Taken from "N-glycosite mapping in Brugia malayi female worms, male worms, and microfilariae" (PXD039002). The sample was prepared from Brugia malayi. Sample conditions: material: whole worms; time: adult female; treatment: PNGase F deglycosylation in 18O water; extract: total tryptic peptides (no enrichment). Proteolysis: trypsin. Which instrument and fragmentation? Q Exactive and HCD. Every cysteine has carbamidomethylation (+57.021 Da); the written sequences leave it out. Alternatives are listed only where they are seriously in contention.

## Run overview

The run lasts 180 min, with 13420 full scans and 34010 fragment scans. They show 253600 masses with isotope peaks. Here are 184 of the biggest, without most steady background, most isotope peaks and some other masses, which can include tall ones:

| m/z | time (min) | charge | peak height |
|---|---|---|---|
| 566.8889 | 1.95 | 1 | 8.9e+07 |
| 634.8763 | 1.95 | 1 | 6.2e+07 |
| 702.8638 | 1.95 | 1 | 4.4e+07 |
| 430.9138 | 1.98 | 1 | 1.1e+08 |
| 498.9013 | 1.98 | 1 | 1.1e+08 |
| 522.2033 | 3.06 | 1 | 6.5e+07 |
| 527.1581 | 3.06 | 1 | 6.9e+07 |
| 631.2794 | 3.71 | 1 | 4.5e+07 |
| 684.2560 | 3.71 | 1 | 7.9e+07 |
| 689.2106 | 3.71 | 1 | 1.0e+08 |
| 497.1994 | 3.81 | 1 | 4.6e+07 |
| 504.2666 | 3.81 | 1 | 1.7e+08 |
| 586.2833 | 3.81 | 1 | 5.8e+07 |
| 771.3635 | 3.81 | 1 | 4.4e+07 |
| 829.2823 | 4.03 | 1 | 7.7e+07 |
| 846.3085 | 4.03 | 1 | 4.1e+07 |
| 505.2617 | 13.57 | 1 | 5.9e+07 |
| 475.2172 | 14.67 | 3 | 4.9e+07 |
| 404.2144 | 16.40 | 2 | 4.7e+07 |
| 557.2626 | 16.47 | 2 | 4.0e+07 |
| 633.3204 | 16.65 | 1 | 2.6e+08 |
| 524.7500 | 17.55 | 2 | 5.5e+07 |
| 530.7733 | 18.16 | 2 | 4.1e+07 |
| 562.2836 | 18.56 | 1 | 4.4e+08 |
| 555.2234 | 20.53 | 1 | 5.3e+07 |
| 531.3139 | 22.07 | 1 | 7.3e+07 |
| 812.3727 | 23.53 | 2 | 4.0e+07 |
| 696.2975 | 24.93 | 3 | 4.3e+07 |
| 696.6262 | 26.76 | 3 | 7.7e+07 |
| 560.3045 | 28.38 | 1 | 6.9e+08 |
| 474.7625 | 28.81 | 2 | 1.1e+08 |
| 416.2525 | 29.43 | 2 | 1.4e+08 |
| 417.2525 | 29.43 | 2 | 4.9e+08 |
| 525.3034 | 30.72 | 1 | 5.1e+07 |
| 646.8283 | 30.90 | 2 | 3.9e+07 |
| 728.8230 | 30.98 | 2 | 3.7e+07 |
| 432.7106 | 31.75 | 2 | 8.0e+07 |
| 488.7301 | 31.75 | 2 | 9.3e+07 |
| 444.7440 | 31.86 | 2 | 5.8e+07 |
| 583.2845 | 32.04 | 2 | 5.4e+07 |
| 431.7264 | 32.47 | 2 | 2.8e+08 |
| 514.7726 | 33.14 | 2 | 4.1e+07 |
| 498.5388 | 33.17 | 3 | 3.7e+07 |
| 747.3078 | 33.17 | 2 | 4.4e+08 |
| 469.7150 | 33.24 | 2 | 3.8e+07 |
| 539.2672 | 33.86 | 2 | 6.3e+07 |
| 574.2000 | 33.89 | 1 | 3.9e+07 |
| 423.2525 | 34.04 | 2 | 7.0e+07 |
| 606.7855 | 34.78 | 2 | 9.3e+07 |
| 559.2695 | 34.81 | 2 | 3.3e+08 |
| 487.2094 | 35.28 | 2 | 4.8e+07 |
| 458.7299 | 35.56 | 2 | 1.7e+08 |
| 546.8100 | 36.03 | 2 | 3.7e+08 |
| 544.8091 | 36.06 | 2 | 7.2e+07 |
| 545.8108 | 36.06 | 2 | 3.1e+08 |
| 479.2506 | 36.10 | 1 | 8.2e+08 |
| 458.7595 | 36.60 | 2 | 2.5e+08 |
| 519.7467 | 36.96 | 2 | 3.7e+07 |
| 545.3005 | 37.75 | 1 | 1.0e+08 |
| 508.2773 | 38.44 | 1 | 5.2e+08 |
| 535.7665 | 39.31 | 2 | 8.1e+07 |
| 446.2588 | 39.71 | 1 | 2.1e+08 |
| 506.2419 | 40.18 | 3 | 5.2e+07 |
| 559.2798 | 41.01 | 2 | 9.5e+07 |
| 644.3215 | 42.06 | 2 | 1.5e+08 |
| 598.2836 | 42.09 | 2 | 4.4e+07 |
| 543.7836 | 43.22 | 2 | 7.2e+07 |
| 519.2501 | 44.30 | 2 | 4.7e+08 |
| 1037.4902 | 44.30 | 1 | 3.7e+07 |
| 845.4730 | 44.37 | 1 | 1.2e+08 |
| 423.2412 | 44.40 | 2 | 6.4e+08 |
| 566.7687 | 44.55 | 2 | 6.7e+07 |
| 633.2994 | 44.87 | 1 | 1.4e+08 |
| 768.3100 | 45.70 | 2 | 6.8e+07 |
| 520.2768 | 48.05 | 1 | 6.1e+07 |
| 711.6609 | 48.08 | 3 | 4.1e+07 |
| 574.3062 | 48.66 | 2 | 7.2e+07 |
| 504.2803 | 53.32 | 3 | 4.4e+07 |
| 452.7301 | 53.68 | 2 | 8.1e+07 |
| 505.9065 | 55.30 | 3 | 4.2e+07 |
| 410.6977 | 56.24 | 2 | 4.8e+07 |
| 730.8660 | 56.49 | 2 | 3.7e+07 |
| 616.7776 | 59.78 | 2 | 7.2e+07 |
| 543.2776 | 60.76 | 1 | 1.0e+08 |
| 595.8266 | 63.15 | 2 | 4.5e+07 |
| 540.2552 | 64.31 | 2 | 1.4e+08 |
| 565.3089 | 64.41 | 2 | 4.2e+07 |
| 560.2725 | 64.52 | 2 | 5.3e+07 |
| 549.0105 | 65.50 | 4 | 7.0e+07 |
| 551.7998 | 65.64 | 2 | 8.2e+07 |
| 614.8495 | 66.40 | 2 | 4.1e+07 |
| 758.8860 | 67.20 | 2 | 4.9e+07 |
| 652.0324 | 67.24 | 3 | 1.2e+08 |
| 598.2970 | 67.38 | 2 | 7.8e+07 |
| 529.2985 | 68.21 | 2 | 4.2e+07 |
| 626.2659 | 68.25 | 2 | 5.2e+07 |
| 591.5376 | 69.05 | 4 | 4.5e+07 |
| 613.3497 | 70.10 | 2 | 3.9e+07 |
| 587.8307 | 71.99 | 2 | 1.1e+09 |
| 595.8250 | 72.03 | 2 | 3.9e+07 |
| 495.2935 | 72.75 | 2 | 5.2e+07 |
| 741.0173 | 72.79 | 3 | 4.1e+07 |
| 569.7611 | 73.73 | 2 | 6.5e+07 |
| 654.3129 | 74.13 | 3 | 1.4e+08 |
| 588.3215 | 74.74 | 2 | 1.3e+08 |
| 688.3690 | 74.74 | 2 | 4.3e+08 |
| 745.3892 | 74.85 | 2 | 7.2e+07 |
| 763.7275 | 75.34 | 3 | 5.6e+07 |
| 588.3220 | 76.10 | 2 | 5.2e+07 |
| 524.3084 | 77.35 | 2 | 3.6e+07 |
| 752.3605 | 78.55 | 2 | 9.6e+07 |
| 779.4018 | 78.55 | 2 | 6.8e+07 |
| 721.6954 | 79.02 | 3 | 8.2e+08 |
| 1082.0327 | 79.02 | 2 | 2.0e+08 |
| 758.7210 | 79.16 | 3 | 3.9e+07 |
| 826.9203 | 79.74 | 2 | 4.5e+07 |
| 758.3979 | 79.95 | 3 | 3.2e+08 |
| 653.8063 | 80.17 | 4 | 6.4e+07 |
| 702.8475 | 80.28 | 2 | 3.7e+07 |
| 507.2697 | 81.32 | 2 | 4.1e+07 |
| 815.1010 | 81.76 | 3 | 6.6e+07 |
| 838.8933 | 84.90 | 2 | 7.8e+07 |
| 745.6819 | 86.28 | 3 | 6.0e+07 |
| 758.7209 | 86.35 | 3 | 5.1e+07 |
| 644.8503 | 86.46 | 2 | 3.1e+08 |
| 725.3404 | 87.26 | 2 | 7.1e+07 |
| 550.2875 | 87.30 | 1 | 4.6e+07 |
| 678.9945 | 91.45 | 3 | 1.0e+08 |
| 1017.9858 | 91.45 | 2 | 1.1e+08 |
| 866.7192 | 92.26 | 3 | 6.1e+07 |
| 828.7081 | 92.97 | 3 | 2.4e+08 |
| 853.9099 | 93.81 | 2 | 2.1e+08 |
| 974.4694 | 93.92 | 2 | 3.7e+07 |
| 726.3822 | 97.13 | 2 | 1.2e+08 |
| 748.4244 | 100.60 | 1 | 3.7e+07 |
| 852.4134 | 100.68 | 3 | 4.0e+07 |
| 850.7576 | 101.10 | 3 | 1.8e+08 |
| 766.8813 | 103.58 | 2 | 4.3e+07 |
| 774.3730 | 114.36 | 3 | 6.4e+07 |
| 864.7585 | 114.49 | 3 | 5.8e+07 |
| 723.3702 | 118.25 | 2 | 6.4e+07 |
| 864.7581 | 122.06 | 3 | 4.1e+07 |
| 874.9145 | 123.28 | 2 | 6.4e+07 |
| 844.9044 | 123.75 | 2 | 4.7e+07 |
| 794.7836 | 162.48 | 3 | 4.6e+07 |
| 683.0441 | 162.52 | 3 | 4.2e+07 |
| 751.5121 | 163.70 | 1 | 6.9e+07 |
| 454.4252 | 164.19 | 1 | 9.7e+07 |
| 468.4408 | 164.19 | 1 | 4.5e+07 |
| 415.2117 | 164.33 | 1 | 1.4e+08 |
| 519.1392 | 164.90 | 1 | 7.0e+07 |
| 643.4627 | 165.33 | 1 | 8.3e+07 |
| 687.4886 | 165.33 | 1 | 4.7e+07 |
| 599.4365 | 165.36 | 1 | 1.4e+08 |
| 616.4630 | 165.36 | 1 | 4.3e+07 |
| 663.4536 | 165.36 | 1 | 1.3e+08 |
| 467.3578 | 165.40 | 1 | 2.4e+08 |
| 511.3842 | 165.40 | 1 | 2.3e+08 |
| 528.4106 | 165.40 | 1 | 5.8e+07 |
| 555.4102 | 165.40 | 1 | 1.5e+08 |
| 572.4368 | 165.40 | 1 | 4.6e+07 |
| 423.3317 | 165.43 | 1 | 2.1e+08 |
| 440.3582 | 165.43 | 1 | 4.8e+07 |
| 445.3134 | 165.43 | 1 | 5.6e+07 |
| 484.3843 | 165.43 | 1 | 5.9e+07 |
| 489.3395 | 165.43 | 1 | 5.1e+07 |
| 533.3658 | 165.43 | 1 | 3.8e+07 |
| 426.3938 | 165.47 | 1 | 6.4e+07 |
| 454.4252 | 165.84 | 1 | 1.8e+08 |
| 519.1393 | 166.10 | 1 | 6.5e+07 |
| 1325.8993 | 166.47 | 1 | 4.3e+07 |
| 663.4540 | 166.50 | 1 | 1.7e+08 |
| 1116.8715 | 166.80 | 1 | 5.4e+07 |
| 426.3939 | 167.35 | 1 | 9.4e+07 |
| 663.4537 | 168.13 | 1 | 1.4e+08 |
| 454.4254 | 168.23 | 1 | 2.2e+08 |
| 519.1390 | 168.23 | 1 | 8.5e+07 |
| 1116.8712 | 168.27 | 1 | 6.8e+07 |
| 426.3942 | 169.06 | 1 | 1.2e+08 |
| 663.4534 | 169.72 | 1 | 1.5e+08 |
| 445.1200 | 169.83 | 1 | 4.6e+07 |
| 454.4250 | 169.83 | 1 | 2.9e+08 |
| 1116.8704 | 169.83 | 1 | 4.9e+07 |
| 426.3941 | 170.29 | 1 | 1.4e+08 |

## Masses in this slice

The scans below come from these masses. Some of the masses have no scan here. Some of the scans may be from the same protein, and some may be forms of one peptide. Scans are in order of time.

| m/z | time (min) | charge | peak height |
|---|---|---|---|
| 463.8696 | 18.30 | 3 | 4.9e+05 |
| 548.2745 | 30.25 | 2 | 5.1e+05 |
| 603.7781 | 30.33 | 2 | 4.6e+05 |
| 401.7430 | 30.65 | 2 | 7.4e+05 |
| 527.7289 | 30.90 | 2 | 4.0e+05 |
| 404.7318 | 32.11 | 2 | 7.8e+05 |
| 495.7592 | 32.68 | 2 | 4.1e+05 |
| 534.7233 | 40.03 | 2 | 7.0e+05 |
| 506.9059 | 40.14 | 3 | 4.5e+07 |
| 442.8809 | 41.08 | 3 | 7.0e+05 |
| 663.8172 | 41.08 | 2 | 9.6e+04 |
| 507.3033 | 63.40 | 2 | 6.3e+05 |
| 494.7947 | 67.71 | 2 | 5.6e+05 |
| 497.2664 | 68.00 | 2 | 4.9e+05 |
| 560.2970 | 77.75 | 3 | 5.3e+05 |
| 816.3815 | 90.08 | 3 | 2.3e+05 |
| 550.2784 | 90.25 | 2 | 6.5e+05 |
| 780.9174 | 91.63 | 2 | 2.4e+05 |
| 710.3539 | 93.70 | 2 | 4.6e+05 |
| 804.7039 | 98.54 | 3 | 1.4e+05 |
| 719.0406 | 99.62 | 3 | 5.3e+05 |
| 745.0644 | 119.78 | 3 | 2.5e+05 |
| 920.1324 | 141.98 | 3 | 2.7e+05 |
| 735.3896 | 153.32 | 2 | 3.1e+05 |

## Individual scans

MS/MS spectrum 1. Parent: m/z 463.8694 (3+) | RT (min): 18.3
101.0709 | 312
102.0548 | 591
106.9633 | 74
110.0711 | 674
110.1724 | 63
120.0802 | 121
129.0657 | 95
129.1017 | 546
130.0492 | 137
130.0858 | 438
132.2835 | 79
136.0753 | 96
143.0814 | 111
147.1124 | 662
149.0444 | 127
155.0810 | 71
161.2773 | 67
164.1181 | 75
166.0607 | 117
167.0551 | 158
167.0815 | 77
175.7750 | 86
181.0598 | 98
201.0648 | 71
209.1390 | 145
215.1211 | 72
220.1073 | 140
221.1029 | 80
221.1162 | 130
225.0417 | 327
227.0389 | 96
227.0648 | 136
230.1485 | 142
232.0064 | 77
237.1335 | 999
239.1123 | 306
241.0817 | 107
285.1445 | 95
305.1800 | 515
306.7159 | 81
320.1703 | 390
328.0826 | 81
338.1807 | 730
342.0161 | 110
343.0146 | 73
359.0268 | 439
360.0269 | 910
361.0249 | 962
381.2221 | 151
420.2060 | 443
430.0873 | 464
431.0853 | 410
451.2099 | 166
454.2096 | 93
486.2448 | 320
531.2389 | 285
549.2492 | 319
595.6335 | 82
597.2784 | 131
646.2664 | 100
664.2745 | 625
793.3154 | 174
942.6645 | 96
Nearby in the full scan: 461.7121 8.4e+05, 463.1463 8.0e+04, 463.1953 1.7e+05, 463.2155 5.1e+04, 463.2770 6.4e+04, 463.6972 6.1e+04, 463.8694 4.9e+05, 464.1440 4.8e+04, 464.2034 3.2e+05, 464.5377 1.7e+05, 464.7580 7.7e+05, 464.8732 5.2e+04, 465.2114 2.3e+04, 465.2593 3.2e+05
Peak assignments: 101.07: immonium Q, 102.05: immonium E, 110.07: immonium H, 129.10: y1-H2O, 130.09: y1-NH3, 147.11: y1, 209.14: a2, 221.10: int(HT-H2O), 230.15: y2-H2O, 237.13: b2, 239.11: int(HT), 305.18: y3, 320.17: b3-H2O, 338.18: b3, 420.21: y4, 451.21: b4-H2O, 531.24: y5-H2O, 549.25: y5, 597.28: b5, 646.27: y6-H2O, 664.27: y6, 793.32: y7
Best candidate: VHTMQEDEDGTK
Assignment confidence: 99%
Could also be: nothing close
From: thioredoxin-disulfide reductase (NADPH) (bma-trxr-1, A0A1I9G0T9)

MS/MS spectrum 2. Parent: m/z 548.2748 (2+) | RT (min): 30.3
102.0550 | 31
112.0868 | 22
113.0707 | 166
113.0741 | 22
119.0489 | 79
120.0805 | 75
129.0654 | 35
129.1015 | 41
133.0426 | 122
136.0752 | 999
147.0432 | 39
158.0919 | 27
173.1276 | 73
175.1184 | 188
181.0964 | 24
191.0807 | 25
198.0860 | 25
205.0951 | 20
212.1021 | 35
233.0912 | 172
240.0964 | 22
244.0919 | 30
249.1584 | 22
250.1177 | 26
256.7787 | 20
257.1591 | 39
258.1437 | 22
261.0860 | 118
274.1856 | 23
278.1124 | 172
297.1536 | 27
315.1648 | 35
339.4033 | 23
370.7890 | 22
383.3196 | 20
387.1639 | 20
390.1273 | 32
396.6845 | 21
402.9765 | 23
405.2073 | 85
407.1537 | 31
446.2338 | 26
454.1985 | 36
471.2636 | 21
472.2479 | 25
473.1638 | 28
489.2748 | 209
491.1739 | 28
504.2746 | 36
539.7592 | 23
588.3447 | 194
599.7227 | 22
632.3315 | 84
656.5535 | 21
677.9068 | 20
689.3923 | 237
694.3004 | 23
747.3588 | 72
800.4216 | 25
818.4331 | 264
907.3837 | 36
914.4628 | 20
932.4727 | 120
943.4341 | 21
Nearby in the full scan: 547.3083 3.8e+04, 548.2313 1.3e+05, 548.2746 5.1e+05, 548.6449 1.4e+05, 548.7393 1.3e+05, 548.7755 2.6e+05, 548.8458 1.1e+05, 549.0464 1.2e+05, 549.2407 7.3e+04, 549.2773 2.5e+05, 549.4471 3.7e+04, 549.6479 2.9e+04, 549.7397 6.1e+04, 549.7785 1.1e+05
Peak assignments: 102.06: immonium E, 112.09: immonium R-NH3, 136.08: immonium Y, 158.09: y1-NH3, 175.12: y1, 244.09: int(NE), 250.12: a2, 257.16: y2-NH3, 261.09: b2-NH3, 274.19: y2, 278.11: b2, 297.15: int(TVN-H2O), 315.16: int(TVN), 390.13: b3-NH3, 407.15: b3, 471.26: y4-H2O, 472.25: y4-NH3, 489.27: y4, 491.17: b4-NH3, 539.76: p-NH3++, 588.34: y5, 689.39: y6, 800.42: y7-H2O, 818.43: y7, 914.46: y8-H2O, 932.47: y8
Best candidate: YNETVNTVR
Assignment confidence: 99%
Could also be: nothing close
From: thioredoxin-disulfide reductase (NADPH) (bma-trxr-1, A0A1I9G0T9)

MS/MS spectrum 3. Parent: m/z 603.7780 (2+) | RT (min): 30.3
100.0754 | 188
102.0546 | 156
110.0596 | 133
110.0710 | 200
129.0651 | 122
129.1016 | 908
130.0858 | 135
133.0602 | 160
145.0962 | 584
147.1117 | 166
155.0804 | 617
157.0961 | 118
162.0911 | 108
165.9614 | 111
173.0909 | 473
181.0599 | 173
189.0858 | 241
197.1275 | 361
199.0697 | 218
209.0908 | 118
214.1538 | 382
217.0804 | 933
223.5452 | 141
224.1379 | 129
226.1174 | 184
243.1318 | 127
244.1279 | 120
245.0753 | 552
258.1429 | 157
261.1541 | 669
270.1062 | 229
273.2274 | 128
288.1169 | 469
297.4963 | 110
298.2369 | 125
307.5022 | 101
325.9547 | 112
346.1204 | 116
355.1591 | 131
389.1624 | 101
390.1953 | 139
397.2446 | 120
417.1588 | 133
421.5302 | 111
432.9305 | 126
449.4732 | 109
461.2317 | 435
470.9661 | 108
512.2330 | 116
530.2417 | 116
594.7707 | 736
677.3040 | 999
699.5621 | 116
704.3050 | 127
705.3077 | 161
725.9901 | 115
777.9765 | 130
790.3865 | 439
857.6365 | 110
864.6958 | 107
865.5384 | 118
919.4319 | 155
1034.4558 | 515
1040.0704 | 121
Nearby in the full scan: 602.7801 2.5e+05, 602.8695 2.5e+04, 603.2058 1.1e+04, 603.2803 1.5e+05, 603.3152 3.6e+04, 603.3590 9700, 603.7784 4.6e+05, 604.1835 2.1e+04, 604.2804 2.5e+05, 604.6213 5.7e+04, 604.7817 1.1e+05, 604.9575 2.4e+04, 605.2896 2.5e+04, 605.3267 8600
Peak assignments: 102.05: immonium E, 129.10: y1-H2O, 130.09: y1-NH3, 145.10: a2, 147.11: y1, 155.08: b2-H2O, 173.09: b2, 189.09: int(TD-CO), 199.07: int(TD-H2O), 217.08: int(TD), 243.13: int(EL), 244.13: y2-NH3, 245.08: int(DE), 261.15: y2, 270.11: b3-H2O, 288.12: b3, 346.12: int(TDE), 389.16: a4, 390.20: y3, 417.16: b4, 461.23: y4, 512.23: b5-H2O, 530.24: b5, 594.77: p-H2O++, 677.30: y6, 790.39: y7, 919.43: y8, 1034.46: y9
Best candidate: ATDELSEAENK
Assignment confidence: 99%
Could also be: nothing close
From: BMA-LAM-3 (bma-lam-3, A0A0I9N666)

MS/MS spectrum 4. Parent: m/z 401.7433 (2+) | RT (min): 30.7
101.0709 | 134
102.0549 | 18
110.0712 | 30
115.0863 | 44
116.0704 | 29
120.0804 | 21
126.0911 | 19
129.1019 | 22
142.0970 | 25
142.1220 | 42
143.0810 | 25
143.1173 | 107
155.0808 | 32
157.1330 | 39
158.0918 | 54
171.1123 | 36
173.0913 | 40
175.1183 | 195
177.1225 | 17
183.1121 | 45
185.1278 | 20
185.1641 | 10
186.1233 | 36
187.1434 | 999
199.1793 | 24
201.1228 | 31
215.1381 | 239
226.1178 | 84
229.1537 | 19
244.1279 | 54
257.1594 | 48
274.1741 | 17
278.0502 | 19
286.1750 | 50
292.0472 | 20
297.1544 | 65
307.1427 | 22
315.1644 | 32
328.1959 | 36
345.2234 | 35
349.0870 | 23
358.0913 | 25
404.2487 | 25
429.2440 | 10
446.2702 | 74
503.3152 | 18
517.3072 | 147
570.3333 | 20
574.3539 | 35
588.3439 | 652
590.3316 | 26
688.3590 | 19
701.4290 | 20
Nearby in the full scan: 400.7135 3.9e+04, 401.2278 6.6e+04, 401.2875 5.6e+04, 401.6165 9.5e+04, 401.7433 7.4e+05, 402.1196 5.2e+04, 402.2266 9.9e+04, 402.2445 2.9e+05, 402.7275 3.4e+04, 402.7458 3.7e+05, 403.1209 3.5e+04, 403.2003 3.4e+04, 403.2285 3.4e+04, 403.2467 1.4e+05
Peak assignments: 115.09: int(AA-CO), 143.08: int(AA), 143.12: int(AV-CO), 155.08: int(AT-H2O), 157.13: int(LA-CO), 158.09: y1-NH3, 171.11: int(AV), 173.09: int(AT), 175.12: y1, 185.13: int(LA), 187.14: a2, 215.14: b2, 226.12: int(AAT-H2O), 244.13: int(AAT), 257.16: y2-NH3, 286.18: b3, 315.16: int(AATA), 328.20: y3-NH3, 345.22: y3, 429.24: y4-NH3, 446.27: y4, 517.31: y5, 570.33: y6-H2O, 588.34: y6, 701.43: y7
Best candidate: TLAATAVR
Assignment confidence: 99%
Could also be: nothing close
From: Uncharacterized protein (Bm17655, A0A4E9FK72)

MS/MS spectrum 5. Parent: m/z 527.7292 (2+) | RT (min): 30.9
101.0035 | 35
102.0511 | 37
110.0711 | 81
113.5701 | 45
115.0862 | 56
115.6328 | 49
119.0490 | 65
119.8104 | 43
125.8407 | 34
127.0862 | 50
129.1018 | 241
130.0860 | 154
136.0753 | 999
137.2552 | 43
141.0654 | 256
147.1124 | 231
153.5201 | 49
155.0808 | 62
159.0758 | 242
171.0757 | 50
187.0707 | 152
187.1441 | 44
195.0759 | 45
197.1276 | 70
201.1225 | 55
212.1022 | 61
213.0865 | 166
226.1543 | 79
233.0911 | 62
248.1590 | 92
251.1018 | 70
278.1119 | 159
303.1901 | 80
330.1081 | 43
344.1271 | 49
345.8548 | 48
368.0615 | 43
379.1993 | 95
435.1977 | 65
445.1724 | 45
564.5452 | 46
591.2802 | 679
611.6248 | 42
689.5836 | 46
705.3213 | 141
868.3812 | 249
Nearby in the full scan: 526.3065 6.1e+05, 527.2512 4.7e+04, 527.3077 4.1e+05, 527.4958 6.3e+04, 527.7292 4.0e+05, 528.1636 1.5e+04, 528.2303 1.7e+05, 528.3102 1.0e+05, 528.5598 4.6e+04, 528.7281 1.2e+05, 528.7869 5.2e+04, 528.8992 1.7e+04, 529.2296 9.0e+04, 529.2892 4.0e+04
Peak assignments: 129.10: y1-H2O, 130.09: y1-NH3, 136.08: immonium Y, 147.11: y1, 159.08: a2, 187.07: b2, 212.10: int(NP), 213.09: int(PD), 248.16: y2, 278.11: int(YN), 344.13: int(PDM), 379.20: y3, 445.17: int(PDMT), 591.28: y5, 705.32: y6, 868.38: y7
Best candidate: ADYNPDMTK
Assignment confidence: 99%
Could also be: nothing close
From: thioredoxin-disulfide reductase (NADPH) (bma-trxr-1, A0A1I9G0T9)

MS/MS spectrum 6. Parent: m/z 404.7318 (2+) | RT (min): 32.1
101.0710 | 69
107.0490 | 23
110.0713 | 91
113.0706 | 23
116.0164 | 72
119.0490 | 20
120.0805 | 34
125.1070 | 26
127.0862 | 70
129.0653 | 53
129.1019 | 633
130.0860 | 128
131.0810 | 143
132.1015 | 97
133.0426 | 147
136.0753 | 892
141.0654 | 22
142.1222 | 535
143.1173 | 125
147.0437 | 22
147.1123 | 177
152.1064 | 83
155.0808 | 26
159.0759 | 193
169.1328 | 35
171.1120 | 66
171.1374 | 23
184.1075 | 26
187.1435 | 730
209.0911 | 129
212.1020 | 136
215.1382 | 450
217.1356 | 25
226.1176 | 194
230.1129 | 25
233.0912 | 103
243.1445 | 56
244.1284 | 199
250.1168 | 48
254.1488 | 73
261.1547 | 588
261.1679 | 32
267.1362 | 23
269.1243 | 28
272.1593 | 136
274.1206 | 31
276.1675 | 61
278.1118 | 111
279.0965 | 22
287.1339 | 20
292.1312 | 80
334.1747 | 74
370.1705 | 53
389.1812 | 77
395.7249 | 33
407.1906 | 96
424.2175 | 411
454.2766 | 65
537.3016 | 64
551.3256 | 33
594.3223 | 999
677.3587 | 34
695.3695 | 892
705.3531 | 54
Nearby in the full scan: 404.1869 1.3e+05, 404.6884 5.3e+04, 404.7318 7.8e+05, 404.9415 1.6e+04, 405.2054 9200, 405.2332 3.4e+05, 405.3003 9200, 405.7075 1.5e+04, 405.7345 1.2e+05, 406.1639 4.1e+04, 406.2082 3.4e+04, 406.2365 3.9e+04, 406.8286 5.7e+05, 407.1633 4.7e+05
Peak assignments: 129.10: y1-H2O, 130.09: y1-NH3, 131.08: int(TG-CO), 136.08: immonium Y, 141.07: int(TG-H2O), 143.12: int(GI-CO), 147.11: y1, 159.08: int(TG), 171.11: int(GI), 187.14: a2, 215.14: b2, 243.14: y2-H2O, 244.13: y2-NH3, 250.12: int(YN-CO), 254.15: b3-H2O, 261.15: y2, 272.16: b3, 278.11: int(YN), 334.17: int(GIY), 395.72: p-H2O++, 407.19: y3-NH3, 424.22: y3, 537.30: y4, 594.32: y5, 677.36: y6-H2O, 695.37: y6
Best candidate: ITGIYNK
Assignment confidence: 95%
Could also be: nothing close
From: Uncharacterized protein (Bm17655, A0A4E9FK72)

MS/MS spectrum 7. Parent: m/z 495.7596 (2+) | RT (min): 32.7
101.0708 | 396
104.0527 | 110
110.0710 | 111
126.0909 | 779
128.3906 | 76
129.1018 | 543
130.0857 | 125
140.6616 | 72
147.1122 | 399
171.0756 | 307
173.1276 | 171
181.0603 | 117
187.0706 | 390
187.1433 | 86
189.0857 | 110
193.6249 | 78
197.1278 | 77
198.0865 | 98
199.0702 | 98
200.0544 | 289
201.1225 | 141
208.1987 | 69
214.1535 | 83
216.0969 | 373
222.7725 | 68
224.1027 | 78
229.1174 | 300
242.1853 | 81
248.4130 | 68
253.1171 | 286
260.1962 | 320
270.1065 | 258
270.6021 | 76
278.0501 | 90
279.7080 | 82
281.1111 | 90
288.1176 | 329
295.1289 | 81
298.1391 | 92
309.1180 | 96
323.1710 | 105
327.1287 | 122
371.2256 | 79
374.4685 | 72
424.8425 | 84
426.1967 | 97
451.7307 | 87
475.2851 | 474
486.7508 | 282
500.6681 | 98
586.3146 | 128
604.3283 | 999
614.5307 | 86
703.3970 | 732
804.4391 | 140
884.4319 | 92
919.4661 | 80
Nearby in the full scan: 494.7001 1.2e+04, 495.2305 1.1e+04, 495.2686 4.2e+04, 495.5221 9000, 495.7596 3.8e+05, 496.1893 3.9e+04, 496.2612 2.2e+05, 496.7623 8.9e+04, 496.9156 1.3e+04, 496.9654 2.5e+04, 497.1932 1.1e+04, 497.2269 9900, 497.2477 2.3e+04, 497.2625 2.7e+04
Peak assignments: 101.07: immonium Q, 129.10: y1-H2O, 130.09: y1-NH3, 147.11: y1, 173.13: int(TV-CO), 187.07: b2, 198.09: int(SQ-H2O), 201.12: int(TV), 216.10: int(SQ), 229.12: int(VE), 242.19: y2-H2O, 260.20: y2, 270.11: b3-H2O, 288.12: b3, 371.23: y3-NH3, 475.29: y4, 486.75: p-H2O++, 586.31: y5-H2O, 604.33: y5, 703.40: y6, 804.44: y7, 919.47: y8
Best candidate: AN(deam)TVESQLK
Assignment confidence: 99%
Could also be: nothing close
From: BMA-LEV-11, isoform f (Bm7246, A0A4E9FKG6)

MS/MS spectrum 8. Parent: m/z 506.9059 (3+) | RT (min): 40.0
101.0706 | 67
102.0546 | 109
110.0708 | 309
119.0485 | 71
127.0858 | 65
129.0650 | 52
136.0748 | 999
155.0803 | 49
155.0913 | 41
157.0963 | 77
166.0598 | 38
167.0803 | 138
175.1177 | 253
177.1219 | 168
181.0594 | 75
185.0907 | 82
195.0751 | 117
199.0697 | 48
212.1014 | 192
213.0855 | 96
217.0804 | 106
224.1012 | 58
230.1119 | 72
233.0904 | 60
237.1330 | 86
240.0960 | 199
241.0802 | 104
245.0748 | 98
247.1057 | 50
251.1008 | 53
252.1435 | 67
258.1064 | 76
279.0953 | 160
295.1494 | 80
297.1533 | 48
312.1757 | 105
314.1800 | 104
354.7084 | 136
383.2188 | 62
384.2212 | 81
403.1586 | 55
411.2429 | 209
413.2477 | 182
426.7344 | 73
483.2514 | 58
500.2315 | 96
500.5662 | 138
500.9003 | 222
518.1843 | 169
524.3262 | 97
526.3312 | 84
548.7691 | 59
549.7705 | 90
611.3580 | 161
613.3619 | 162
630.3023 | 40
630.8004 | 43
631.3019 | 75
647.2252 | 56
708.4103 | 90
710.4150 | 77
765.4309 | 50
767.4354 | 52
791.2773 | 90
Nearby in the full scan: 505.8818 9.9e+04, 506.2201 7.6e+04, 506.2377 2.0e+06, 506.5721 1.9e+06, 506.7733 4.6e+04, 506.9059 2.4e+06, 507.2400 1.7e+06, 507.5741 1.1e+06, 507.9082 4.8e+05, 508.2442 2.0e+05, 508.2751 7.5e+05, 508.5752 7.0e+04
Peak assignments: -
Best candidate: not identified

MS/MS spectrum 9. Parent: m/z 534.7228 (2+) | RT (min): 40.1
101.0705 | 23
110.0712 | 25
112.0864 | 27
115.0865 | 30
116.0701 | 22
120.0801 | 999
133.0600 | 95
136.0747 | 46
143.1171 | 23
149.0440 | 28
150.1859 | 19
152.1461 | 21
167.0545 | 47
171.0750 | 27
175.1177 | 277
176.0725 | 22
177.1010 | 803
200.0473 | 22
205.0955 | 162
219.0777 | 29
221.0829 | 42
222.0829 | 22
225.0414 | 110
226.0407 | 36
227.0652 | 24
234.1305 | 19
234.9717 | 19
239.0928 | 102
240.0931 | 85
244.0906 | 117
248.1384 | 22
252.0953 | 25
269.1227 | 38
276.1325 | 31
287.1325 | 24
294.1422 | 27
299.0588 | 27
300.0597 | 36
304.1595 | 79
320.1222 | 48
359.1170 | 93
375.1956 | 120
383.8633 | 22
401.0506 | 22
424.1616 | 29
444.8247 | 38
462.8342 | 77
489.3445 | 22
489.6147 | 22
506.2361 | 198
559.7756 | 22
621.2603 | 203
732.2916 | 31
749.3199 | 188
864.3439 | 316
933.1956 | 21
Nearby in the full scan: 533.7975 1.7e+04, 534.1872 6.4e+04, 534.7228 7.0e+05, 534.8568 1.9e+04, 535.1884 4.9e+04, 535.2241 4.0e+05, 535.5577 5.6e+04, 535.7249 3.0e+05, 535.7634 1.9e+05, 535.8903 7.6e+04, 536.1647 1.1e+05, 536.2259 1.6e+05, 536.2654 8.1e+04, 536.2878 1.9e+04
Peak assignments: 101.07: immonium Q, 112.09: immonium R-NH3, 120.08: immonium F, 175.12: y1, 177.10: a2, 205.10: b2, 244.09: int(DQ), 287.13: y2-NH3, 304.16: y2, 320.12: b3, 359.12: int(DQD), 375.20: y3, 424.16: y7-NH3++, 506.24: y4, 621.26: y5, 732.29: y6-NH3, 749.32: y6, 864.34: y7
Best candidate: GFDQDMAER
Assignment confidence: 99%
Could also be: nothing close
From: thioredoxin-disulfide reductase (NADPH) (bma-trxr-1, A0A1I9G0T9)

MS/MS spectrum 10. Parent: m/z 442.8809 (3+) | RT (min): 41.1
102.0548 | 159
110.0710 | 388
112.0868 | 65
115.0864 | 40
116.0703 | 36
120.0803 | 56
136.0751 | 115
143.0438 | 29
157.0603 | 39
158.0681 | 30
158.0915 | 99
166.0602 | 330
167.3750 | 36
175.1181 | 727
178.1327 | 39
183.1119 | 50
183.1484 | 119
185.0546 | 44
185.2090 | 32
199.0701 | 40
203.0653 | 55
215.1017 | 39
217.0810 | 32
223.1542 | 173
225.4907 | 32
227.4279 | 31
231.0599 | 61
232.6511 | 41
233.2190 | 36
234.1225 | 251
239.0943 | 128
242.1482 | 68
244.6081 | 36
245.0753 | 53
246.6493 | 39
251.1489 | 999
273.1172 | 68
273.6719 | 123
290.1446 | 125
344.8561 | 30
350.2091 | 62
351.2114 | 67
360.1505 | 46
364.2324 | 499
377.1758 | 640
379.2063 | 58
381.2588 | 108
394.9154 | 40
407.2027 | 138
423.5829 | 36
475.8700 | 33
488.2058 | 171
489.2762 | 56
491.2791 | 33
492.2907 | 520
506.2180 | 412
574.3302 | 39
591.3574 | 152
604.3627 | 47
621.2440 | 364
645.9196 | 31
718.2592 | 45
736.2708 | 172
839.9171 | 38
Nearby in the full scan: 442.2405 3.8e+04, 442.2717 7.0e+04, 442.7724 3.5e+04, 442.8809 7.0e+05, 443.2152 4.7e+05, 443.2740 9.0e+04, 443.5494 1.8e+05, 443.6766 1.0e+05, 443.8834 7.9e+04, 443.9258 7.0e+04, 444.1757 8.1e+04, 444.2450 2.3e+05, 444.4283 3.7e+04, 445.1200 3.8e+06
Peak assignments: 102.05: immonium E, 110.07: immonium H, 112.09: immonium R-NH3, 158.09: y1-NH3, 175.12: y1, 185.05: int(SD-H2O), 199.07: int(ES-H2O), 203.07: int(SD), 215.10: int(VD), 217.08: int(ES), 223.15: a2, 231.06: int(DD), 242.15: int(LQ), 244.61: y4-H2O++, 245.08: int(DE), 246.65: b4++, 251.15: b2, 273.12: y2-NH3, 290.14: y2, 360.15: y3-NH3, 364.23: b3, 377.18: y3, 379.21: int(HLQ), 488.21: y4-H2O, 492.29: b4, 506.22: y4, 574.33: b5-NH3, 591.36: b5, 621.24: y5, 718.26: y6-H2O, 736.27: y6
Best candidate: IHLQVDDESDR
Assignment confidence: 99%
Could also be: nothing close
From: BMA-LAM-3 (bma-lam-3, A0A0I9N666)

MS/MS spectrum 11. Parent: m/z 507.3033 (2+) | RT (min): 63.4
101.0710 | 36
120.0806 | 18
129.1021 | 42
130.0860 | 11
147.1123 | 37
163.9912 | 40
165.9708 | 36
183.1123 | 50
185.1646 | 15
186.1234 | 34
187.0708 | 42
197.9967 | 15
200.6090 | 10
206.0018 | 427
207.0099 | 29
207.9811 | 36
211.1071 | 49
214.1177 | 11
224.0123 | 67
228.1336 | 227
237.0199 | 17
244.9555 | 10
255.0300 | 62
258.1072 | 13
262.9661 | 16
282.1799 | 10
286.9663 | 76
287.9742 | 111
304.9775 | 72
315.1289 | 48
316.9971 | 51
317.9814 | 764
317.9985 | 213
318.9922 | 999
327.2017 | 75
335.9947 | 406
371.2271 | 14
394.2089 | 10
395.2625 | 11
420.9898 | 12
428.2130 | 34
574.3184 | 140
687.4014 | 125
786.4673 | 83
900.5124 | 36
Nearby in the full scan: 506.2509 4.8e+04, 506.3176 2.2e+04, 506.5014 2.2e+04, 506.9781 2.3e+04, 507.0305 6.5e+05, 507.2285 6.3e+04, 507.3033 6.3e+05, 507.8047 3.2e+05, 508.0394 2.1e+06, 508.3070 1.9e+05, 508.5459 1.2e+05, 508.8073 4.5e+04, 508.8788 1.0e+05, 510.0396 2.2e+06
Peak assignments: 101.07: immonium Q, 129.10: y1-H2O, 130.09: y1-NH3, 147.11: y1, 211.11: b2-NH3, 228.13: b2, 327.20: b3, 371.23: y3-NH3, 574.32: y5, 687.40: y6, 786.47: y7, 900.51: y8
Best candidate: INVLGEQIK
Assignment confidence: 99%
Could also be: nothing close
From: BMA-LAM-3 (bma-lam-3, A0A0I9N666)

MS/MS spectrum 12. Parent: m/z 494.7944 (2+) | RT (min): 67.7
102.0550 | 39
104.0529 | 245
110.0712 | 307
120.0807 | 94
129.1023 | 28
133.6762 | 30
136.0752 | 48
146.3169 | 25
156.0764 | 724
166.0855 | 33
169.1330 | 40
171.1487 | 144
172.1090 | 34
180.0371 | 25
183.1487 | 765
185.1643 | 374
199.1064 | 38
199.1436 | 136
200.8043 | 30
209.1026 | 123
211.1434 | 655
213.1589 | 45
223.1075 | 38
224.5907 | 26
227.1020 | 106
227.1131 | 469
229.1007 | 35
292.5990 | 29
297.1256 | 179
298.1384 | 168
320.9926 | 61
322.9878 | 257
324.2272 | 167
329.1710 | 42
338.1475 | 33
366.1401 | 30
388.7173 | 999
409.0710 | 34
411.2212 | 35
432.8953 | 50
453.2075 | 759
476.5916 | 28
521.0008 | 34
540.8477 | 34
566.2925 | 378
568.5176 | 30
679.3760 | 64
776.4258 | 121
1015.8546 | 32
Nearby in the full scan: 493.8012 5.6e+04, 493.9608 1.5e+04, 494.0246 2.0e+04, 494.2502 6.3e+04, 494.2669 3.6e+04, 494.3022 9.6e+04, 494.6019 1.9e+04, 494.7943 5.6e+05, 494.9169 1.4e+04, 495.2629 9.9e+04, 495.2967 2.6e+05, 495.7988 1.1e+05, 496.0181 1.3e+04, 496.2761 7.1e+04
Peak assignments: 102.06: immonium E, 110.07: immonium H, 156.08: y1, 183.15: int(PI-CO), 185.16: a2, 199.11: int(PE-CO), 209.10: y2-H2O, 211.14: int(PI), 213.16: b2, 227.10: int(PE), 227.11: y2, 298.14: int(PEA), 324.23: int(PII), 338.15: y3-H2O, 388.72: y7++, 411.22: int(IPEA), 453.21: y4, 566.29: y5, 679.38: y6, 776.43: y7
Best candidate: LVPIIPEAH
Assignment confidence: 99%
Could also be: nothing close
From: BMA-LAM-3 (bma-lam-3, A0A0I9N666)

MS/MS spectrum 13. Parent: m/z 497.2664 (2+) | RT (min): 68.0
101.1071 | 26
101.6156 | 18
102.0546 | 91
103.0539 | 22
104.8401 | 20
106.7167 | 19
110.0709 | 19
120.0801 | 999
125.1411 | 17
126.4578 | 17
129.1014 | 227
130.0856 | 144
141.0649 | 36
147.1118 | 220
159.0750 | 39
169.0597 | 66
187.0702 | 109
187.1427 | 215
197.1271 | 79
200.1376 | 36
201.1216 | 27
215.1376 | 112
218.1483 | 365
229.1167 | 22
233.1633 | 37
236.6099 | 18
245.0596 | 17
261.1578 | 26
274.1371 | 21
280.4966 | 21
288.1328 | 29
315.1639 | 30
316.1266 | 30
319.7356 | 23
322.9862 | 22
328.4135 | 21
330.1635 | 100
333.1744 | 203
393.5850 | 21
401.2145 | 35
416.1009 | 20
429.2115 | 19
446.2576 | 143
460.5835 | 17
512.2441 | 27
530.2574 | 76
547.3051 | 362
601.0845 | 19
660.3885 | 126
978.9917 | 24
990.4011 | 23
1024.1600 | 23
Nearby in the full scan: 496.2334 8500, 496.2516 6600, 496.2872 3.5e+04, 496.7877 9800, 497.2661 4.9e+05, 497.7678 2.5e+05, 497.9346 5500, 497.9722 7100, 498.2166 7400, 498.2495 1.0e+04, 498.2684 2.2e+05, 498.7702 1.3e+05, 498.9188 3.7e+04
Peak assignments: 101.11: immonium K, 102.05: a1, 120.08: immonium F, 129.10: y1-H2O, 130.09: y1-NH3, 147.11: y1, 159.08: a2, 169.06: b2-H2O, 187.07: b2, 187.14: int(LT-CO), 197.13: int(LT-H2O), 200.14: y2-H2O, 201.12: y2-NH3, 215.14: int(LT), 218.15: y2, 229.12: int(LD), 233.16: int(FL-CO), 261.16: int(FL), 315.16: y3-H2O, 316.13: b3-H2O, 330.16: int(TLD), 333.17: y3, 429.21: b4-H2O, 446.26: y4, 530.26: b5-H2O, 547.31: y5, 660.39: y6
Best candidate: EGFLTLDAK
Assignment confidence: 99%
Could also be: nothing close
From: BMA-PPM-1 (bma-ppm-1.a, A0A1U7F423)

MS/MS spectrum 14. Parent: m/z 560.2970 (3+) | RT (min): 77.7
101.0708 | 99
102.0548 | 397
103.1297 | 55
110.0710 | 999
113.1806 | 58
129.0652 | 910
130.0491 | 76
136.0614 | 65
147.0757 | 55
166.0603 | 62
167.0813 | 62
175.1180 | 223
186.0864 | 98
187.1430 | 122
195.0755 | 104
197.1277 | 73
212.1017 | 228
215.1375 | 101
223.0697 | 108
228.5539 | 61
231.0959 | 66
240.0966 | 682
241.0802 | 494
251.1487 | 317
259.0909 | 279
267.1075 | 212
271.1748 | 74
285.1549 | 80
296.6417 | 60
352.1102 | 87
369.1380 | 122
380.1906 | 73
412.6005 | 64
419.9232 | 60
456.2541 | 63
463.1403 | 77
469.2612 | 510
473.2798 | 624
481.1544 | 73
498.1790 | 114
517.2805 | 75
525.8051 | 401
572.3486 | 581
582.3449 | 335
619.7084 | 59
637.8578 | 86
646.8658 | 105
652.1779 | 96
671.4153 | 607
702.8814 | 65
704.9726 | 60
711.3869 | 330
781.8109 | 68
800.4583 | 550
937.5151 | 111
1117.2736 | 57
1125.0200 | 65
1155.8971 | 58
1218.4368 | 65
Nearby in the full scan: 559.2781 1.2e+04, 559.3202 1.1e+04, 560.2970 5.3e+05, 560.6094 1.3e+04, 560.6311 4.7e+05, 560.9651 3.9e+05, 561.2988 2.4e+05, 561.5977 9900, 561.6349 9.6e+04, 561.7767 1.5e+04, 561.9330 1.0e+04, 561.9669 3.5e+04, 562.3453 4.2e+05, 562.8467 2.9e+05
Peak assignments: 101.07: immonium Q, 102.05: a1, 110.07: immonium H, 175.12: y1, 186.09: int(GQ), 231.10: int(EE-CO), 240.10: b2-H2O, 241.08: b2-NH3, 251.15: int(LH), 259.09: int(EE), 267.11: int(HE), 271.17: y2-NH3, 285.15: int(VGQ), 369.14: b3-H2O, 380.19: int(LHE), 456.25: y4-NH3, 469.26: y8++, 473.28: y4, 498.18: b4-H2O, 517.28: y13+++, 525.81: y9++, 572.35: y5, 582.34: y10++, 637.86: y11-H2O++, 646.87: y11++, 671.42: y6, 711.39: y12++, 800.46: y7, 937.52: y8
Best candidate: EQEEILHEVVGQLR
Assignment confidence: 99%
Could also be: nothing close
From: BMA-LAM-3 (bma-lam-3, A0A0I9N666)

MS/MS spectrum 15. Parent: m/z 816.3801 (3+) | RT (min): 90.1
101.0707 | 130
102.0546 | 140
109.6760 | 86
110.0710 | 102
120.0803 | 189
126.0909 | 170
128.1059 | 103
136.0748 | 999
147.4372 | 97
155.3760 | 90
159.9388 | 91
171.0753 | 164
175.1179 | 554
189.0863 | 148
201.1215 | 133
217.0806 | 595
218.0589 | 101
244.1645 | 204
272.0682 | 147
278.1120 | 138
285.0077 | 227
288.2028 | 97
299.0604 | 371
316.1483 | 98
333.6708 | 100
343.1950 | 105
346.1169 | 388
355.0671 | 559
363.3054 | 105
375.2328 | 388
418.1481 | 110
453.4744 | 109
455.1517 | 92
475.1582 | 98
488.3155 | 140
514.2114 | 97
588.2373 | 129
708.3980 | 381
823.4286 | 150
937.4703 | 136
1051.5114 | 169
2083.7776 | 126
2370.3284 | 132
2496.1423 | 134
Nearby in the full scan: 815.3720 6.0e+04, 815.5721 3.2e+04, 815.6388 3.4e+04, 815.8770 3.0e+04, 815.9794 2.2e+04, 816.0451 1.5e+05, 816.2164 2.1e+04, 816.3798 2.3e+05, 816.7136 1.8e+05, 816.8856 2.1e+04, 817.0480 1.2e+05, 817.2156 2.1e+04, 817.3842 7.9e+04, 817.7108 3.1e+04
Peak assignments: 101.07: immonium Q, 102.05: immonium E, 136.07: immonium Y, 175.12: y1, 189.09: a2, 201.12: int(LS), 217.08: b2, 218.06: int(CG), 278.11: int(YN), 288.20: y2, 316.15: int(ESV), 346.12: int(CGQ), 375.23: y3, 475.16: int(ECGQ), 488.32: y4, 514.21: b5-H2O, 708.40: y6, 823.43: y7, 937.47: y8, 1051.51: y9
Best candidate: TDESVLECGQIYNNDGYLSIR as its M+1 isotope
Assignment confidence: 90%
Could also be: nothing close
From: Uncharacterized protein (Bm17655, A0A4E9FK72)

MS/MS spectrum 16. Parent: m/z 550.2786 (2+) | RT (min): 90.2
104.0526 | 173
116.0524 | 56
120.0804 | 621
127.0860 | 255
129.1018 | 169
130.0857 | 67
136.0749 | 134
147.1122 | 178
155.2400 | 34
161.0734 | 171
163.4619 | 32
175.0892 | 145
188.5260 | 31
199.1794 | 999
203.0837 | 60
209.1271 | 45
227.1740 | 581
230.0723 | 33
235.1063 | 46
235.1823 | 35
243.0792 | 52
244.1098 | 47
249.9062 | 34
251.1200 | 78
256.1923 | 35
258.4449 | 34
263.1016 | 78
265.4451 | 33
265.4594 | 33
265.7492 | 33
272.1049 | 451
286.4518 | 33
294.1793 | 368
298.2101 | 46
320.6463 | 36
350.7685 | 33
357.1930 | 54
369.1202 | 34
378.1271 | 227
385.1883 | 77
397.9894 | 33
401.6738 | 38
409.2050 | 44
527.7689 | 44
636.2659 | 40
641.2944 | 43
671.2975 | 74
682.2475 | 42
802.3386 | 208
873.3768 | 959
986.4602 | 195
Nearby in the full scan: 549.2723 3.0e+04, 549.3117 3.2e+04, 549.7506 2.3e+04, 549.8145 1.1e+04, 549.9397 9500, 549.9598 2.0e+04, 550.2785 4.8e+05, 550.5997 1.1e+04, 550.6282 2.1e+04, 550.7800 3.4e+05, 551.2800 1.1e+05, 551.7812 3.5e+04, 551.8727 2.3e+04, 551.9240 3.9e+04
Peak assignments: 104.05: immonium M, 120.08: immonium F, 129.10: y1-H2O, 130.09: y1-NH3, 147.11: y1, 175.09: int(AM-CO), 199.18: a2, 203.08: int(AM), 227.17: b2, 235.11: int(FD-CO), 263.10: int(FD), 294.18: y2, 298.21: b3, 378.13: int(FDD), 401.67: y6++, 409.21: y3, 671.30: y5, 802.34: y6, 873.38: y7, 986.46: y8
Best candidate: ILAMFDDFK
Assignment confidence: 99%
Could also be: nothing close
From: BMA-LAM-3 (bma-lam-3, A0A0I9N666)

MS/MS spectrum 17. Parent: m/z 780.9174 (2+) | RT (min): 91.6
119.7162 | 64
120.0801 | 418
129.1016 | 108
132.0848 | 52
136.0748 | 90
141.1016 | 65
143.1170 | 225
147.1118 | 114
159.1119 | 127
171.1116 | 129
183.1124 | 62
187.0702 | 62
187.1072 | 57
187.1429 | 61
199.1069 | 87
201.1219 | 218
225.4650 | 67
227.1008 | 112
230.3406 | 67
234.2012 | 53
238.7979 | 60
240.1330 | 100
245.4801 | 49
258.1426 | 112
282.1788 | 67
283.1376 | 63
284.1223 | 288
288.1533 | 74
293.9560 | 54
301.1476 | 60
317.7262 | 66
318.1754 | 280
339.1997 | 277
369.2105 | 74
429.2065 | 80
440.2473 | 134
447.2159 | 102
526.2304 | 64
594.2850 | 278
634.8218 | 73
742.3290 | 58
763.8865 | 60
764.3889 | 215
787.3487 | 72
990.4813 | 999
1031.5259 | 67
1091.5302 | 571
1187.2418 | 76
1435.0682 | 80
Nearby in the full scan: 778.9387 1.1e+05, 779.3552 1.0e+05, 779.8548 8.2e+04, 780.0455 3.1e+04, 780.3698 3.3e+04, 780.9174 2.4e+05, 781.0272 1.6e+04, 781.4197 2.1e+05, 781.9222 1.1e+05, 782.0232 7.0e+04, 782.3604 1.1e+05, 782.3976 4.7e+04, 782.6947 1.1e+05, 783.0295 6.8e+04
Peak assignments: 120.08: immonium F, 129.10: y1-H2O, 143.12: a2, 147.11: y1, 171.11: b2, 183.11: int(LS-H2O), 187.07: int(EG), 187.11: y2-NH3, 199.11: int(TP), 201.12: int(LS), 227.10: int(PE), 240.13: int(GLS-H2O), 258.14: int(GLS), 284.12: int(PEG), 288.15: int(SVT), 301.15: y4-NH3, 318.18: y4, 429.21: y5-H2O, 447.22: y5, 594.29: y6, 764.39: y8, 990.48: y10, 1091.53: y11
Best candidate: LGLSVTPEGIFEGGGK
Assignment confidence: 98%
Could also be: nothing close
From: BMA-LAM-3 (bma-lam-3, A0A0I9N666)

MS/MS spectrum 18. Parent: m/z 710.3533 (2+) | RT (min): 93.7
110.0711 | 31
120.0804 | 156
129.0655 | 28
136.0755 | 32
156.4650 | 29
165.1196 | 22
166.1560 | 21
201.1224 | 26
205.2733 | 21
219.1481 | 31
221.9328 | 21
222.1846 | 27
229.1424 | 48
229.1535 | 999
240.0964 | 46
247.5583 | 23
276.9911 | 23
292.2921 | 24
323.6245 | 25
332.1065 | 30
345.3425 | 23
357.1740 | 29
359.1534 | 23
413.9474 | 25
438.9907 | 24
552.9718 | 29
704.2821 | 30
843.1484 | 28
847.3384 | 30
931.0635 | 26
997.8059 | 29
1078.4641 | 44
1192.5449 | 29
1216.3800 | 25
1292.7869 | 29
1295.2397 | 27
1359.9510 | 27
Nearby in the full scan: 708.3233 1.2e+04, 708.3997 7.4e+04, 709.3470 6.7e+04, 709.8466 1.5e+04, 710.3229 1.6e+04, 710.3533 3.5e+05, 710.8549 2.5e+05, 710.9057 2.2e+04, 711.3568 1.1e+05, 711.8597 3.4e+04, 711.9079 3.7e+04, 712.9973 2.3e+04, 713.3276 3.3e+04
Peak assignments: -
Best candidate: no confident match

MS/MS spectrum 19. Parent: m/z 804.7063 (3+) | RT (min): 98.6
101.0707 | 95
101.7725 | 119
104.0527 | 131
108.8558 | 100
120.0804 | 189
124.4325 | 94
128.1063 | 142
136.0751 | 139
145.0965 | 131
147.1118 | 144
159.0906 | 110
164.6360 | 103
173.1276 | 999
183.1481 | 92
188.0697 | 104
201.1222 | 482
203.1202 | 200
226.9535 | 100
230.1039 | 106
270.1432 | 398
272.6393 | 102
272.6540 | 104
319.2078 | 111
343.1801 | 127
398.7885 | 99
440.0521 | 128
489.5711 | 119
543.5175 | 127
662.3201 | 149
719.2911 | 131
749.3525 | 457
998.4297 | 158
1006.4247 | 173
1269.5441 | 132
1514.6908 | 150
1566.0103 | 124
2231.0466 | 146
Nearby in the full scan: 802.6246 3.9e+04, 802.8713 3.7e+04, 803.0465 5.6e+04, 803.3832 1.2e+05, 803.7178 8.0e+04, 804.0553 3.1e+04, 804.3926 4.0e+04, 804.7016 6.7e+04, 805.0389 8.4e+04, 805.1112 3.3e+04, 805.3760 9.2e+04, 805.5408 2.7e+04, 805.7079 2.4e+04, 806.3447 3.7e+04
Peak assignments: -
Best candidate: unassigned

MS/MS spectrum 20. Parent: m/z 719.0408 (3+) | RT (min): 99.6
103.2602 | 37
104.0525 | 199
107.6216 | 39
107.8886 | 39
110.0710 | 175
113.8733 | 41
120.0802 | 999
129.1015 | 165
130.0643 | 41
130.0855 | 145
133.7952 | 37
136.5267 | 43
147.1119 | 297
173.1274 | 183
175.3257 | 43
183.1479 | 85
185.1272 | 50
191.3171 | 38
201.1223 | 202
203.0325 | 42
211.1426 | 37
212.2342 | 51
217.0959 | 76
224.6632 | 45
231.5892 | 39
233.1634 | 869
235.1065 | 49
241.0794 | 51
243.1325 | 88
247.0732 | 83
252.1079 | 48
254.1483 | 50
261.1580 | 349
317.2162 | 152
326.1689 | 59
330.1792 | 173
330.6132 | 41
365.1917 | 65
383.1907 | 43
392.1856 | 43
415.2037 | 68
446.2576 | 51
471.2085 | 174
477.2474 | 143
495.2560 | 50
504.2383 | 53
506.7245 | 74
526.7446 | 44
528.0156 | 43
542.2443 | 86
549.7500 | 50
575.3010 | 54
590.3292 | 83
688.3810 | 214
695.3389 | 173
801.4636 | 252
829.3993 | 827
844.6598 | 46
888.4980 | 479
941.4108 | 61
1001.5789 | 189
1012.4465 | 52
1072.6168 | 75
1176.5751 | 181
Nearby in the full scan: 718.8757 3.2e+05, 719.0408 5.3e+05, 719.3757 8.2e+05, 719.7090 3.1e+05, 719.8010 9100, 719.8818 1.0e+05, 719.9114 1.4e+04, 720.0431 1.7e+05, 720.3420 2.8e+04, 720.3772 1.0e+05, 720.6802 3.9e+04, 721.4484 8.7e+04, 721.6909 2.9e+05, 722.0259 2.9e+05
Peak assignments: 104.05: immonium M, 110.07: immonium H, 129.10: y1-H2O, 130.09: y1-NH3, 147.11: y1, 317.22: y3, 365.19: b3, 446.26: y4, 471.21: b9++, 506.72: b10++, 542.24: b11++, 575.30: y5, 688.38: y6, 695.34: b7, 801.46: y7, 888.50: y8, 941.41: b9, 1001.58: y9, 1012.45: b10, 1072.62: y10
Best candidate: LNHSSGVMDAAALSLLEEGIK
Assignment confidence: 99%
Could also be: nothing close
From: BMA-PPM-1 (bma-ppm-1.a, A0A1U7F423)

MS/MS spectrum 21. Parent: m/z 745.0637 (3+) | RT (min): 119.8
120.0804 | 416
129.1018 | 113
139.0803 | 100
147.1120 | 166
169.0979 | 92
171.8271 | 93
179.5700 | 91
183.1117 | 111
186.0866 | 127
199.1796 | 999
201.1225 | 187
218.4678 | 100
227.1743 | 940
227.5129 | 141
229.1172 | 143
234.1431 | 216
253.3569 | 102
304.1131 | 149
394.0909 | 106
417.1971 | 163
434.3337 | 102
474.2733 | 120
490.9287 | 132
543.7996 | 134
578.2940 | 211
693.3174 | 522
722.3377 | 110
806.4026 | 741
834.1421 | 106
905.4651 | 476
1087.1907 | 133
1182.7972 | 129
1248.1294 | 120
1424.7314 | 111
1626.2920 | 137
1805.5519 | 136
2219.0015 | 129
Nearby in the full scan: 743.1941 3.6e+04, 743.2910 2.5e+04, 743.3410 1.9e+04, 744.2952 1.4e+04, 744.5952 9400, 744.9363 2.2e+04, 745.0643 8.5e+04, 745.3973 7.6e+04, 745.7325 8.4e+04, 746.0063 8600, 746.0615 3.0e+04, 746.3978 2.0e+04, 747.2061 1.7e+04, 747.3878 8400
Peak assignments: 129.10: y1-H2O, 147.11: y1, 183.11: int(VT-H2O), 186.09: int(AN), 199.18: a2, 201.12: int(VT), 227.17: b2, 229.12: int(DL), 234.14: y2, 304.11: int(TSD), 417.20: int(TSDL), 578.29: y5, 693.32: y6, 806.40: y7, 905.47: y8
Best candidate: LLVTSDLSSVANQVLDACLSK
Assignment confidence: 90%
Could also be: nothing close
From: BMA-PPM-1 (bma-ppm-1.a, A0A1U7F423)

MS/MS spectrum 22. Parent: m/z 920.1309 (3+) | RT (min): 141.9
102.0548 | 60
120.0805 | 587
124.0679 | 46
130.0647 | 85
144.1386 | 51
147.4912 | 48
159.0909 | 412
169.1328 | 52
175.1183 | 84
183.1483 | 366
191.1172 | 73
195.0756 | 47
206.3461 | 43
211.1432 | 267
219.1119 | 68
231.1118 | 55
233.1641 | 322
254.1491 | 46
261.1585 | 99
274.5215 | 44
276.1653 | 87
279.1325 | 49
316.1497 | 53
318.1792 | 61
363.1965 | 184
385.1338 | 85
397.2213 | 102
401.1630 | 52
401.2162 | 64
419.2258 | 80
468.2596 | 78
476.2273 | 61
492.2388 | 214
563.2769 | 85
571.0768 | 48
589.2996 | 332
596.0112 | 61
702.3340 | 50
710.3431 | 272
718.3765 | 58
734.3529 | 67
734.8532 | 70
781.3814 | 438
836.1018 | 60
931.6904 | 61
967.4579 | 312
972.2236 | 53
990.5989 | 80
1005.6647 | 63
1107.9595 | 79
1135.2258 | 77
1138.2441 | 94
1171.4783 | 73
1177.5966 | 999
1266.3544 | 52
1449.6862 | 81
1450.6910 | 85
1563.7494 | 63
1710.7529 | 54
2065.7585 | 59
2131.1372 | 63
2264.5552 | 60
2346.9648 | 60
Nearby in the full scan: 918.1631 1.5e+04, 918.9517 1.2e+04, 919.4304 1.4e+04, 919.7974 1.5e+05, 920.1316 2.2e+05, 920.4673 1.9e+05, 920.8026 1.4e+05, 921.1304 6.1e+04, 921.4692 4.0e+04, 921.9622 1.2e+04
Peak assignments: 102.05: immonium E, 120.08: immonium F, 159.09: immonium W, 175.12: y1, 183.15: int(LP-CO), 191.12: int(AF-CO), 211.14: int(LP), 219.11: int(AF), 233.16: a2, 261.16: b2, 276.17: y2, 316.15: int(TVD), 318.18: b3, 363.20: y3, 397.22: int(PLW), 401.16: int(VDGE), 401.22: b4-H2O, 419.23: b4, 468.26: int(PLWA), 476.23: int(WAFA), 492.24: y4, 563.28: y5, 589.30: y10++, 710.34: y6, 718.38: b7, 781.38: y7, 967.46: y8, 1177.60: y10, 1449.69: b14-H2O, 1450.69: b14-H2O 13C
Best candidate: FLGTIGEFTVDGETLPLWAFAESTR as its M+1 isotope
Assignment confidence: 99%
Could also be: nothing close
From: BMA-LAM-3 (bma-lam-3, A0A0I9N666)

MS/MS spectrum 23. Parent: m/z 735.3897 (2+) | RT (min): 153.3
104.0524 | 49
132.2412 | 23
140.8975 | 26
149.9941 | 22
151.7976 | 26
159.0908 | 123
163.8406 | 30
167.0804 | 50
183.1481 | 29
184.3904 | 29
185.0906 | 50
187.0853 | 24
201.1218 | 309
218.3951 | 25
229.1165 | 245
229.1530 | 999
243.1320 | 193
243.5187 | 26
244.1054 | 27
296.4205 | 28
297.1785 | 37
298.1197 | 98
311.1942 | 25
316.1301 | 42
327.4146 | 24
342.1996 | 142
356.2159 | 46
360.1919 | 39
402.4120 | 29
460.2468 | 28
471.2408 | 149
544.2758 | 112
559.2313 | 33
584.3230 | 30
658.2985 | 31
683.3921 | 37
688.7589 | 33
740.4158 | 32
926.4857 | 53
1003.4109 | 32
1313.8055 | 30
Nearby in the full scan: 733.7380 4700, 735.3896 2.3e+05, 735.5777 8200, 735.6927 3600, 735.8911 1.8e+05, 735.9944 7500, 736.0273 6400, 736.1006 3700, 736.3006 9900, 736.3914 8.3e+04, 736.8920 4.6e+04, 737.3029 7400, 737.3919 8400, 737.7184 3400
Peak assignments: 104.05: immonium M, 159.09: immonium W, 167.08: int(PS-H2O), 185.09: int(PS), 201.12: a2, 229.12: b2, 229.15: y2, 243.13: int(LE), 244.11: int(GW), 298.12: int(PSM-H2O), 316.13: int(PSM), 342.20: b3, 356.22: int(ILE), 360.19: y3, 471.24: b4, 544.28: y5, 584.32: b5, 683.39: b6, 740.42: b7, 926.49: b8
Best candidate: DILEIVGWPSMPL
Assignment confidence: 99%
Could also be: nothing close
From: thioredoxin-disulfide reductase (NADPH) (bma-trxr-1, A0A1I9G0T9)

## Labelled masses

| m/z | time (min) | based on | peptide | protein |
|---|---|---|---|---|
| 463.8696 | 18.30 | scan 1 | VHTMQEDEDGTK | bma-trxr-1 |
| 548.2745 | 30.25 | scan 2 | YNETVNTVR | bma-trxr-1 |
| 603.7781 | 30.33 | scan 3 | ATDELSEAENK | bma-lam-3 |
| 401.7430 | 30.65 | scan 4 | TLAATAVR | Uncharacterized protein (A0A4E9FK72) |
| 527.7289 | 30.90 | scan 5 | ADYNPDMTK | bma-trxr-1 |
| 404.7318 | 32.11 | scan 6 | ITGIYNK | Uncharacterized protein (A0A4E9FK72) |
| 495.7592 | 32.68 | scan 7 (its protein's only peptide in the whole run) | AN(deam)TVESQLK | BMA-LEV-11, isoform f (A0A4E9FKG6) (rests on one peptide) |
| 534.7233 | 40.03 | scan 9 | GFDQDMAER | bma-trxr-1 |
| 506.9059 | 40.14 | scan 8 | unknown | - |
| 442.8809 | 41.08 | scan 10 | IHLQVDDESDR | bma-lam-3 |
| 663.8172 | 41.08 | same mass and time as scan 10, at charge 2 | IHLQVDDESDR | bma-lam-3 |
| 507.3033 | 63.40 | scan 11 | INVLGEQIK | bma-lam-3 |
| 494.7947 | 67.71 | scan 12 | LVPIIPEAH | bma-lam-3 |
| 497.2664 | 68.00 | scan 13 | EGFLTLDAK | bma-ppm-1.a |
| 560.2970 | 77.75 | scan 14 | EQEEILHEVVGQLR | bma-lam-3 |
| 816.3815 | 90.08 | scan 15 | TDESVLECGQIYNNDGYLSIR as its M+1 isotope | Uncharacterized protein (A0A4E9FK72) |
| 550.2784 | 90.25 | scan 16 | ILAMFDDFK | bma-lam-3 |
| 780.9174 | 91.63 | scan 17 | LGLSVTPEGIFEGGGK | bma-lam-3 |
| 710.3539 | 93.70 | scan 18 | unknown | - |
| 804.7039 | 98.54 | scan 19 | unknown | - |
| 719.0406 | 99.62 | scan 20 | LNHSSGVMDAAALSLLEEGIK | bma-ppm-1.a |
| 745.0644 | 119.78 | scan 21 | LLVTSDLSSVANQVLDACLSK | bma-ppm-1.a |
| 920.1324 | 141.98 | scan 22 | FLGTIGEFTVDGETLPLWAFAESTR as its M+1 isotope | bma-lam-3 |
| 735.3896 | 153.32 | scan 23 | DILEIVGWPSMPL | bma-trxr-1 |

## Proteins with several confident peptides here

- Scans 1, 2, 5, 9 and 23: 5 peptides of thioredoxin-disulfide reductase (NADPH) (bma-trxr-1, A0A1I9G0T9). These scans cover residues 146-154, 162-170, 178-190, 437-445 and 481-492 of its 713 residues.
- Scans 3, 10, 11, 12, 14, 16, 17 and 22: 8 peptides of BMA-LAM-3 (bma-lam-3, A0A0I9N666). These scans cover residues 365-380, 1793-1806, 1933-1943, 1952-1960, 2219-2227, 2418-2442, 2552-2562 and 2820-2828 of its 3332 residues.
- Scans 4, 6 and 15: 3 peptides of Uncharacterized protein (Bm17655, A0A4E9FK72). These scans cover residues 24-30, 41-61 and 76-83 of its 103 residues.
- Scans 13, 20 and 21: 3 peptides of BMA-PPM-1 (bma-ppm-1.a, A0A1U7F423). These scans cover residues 94-123 and 270-290 of its 395 residues.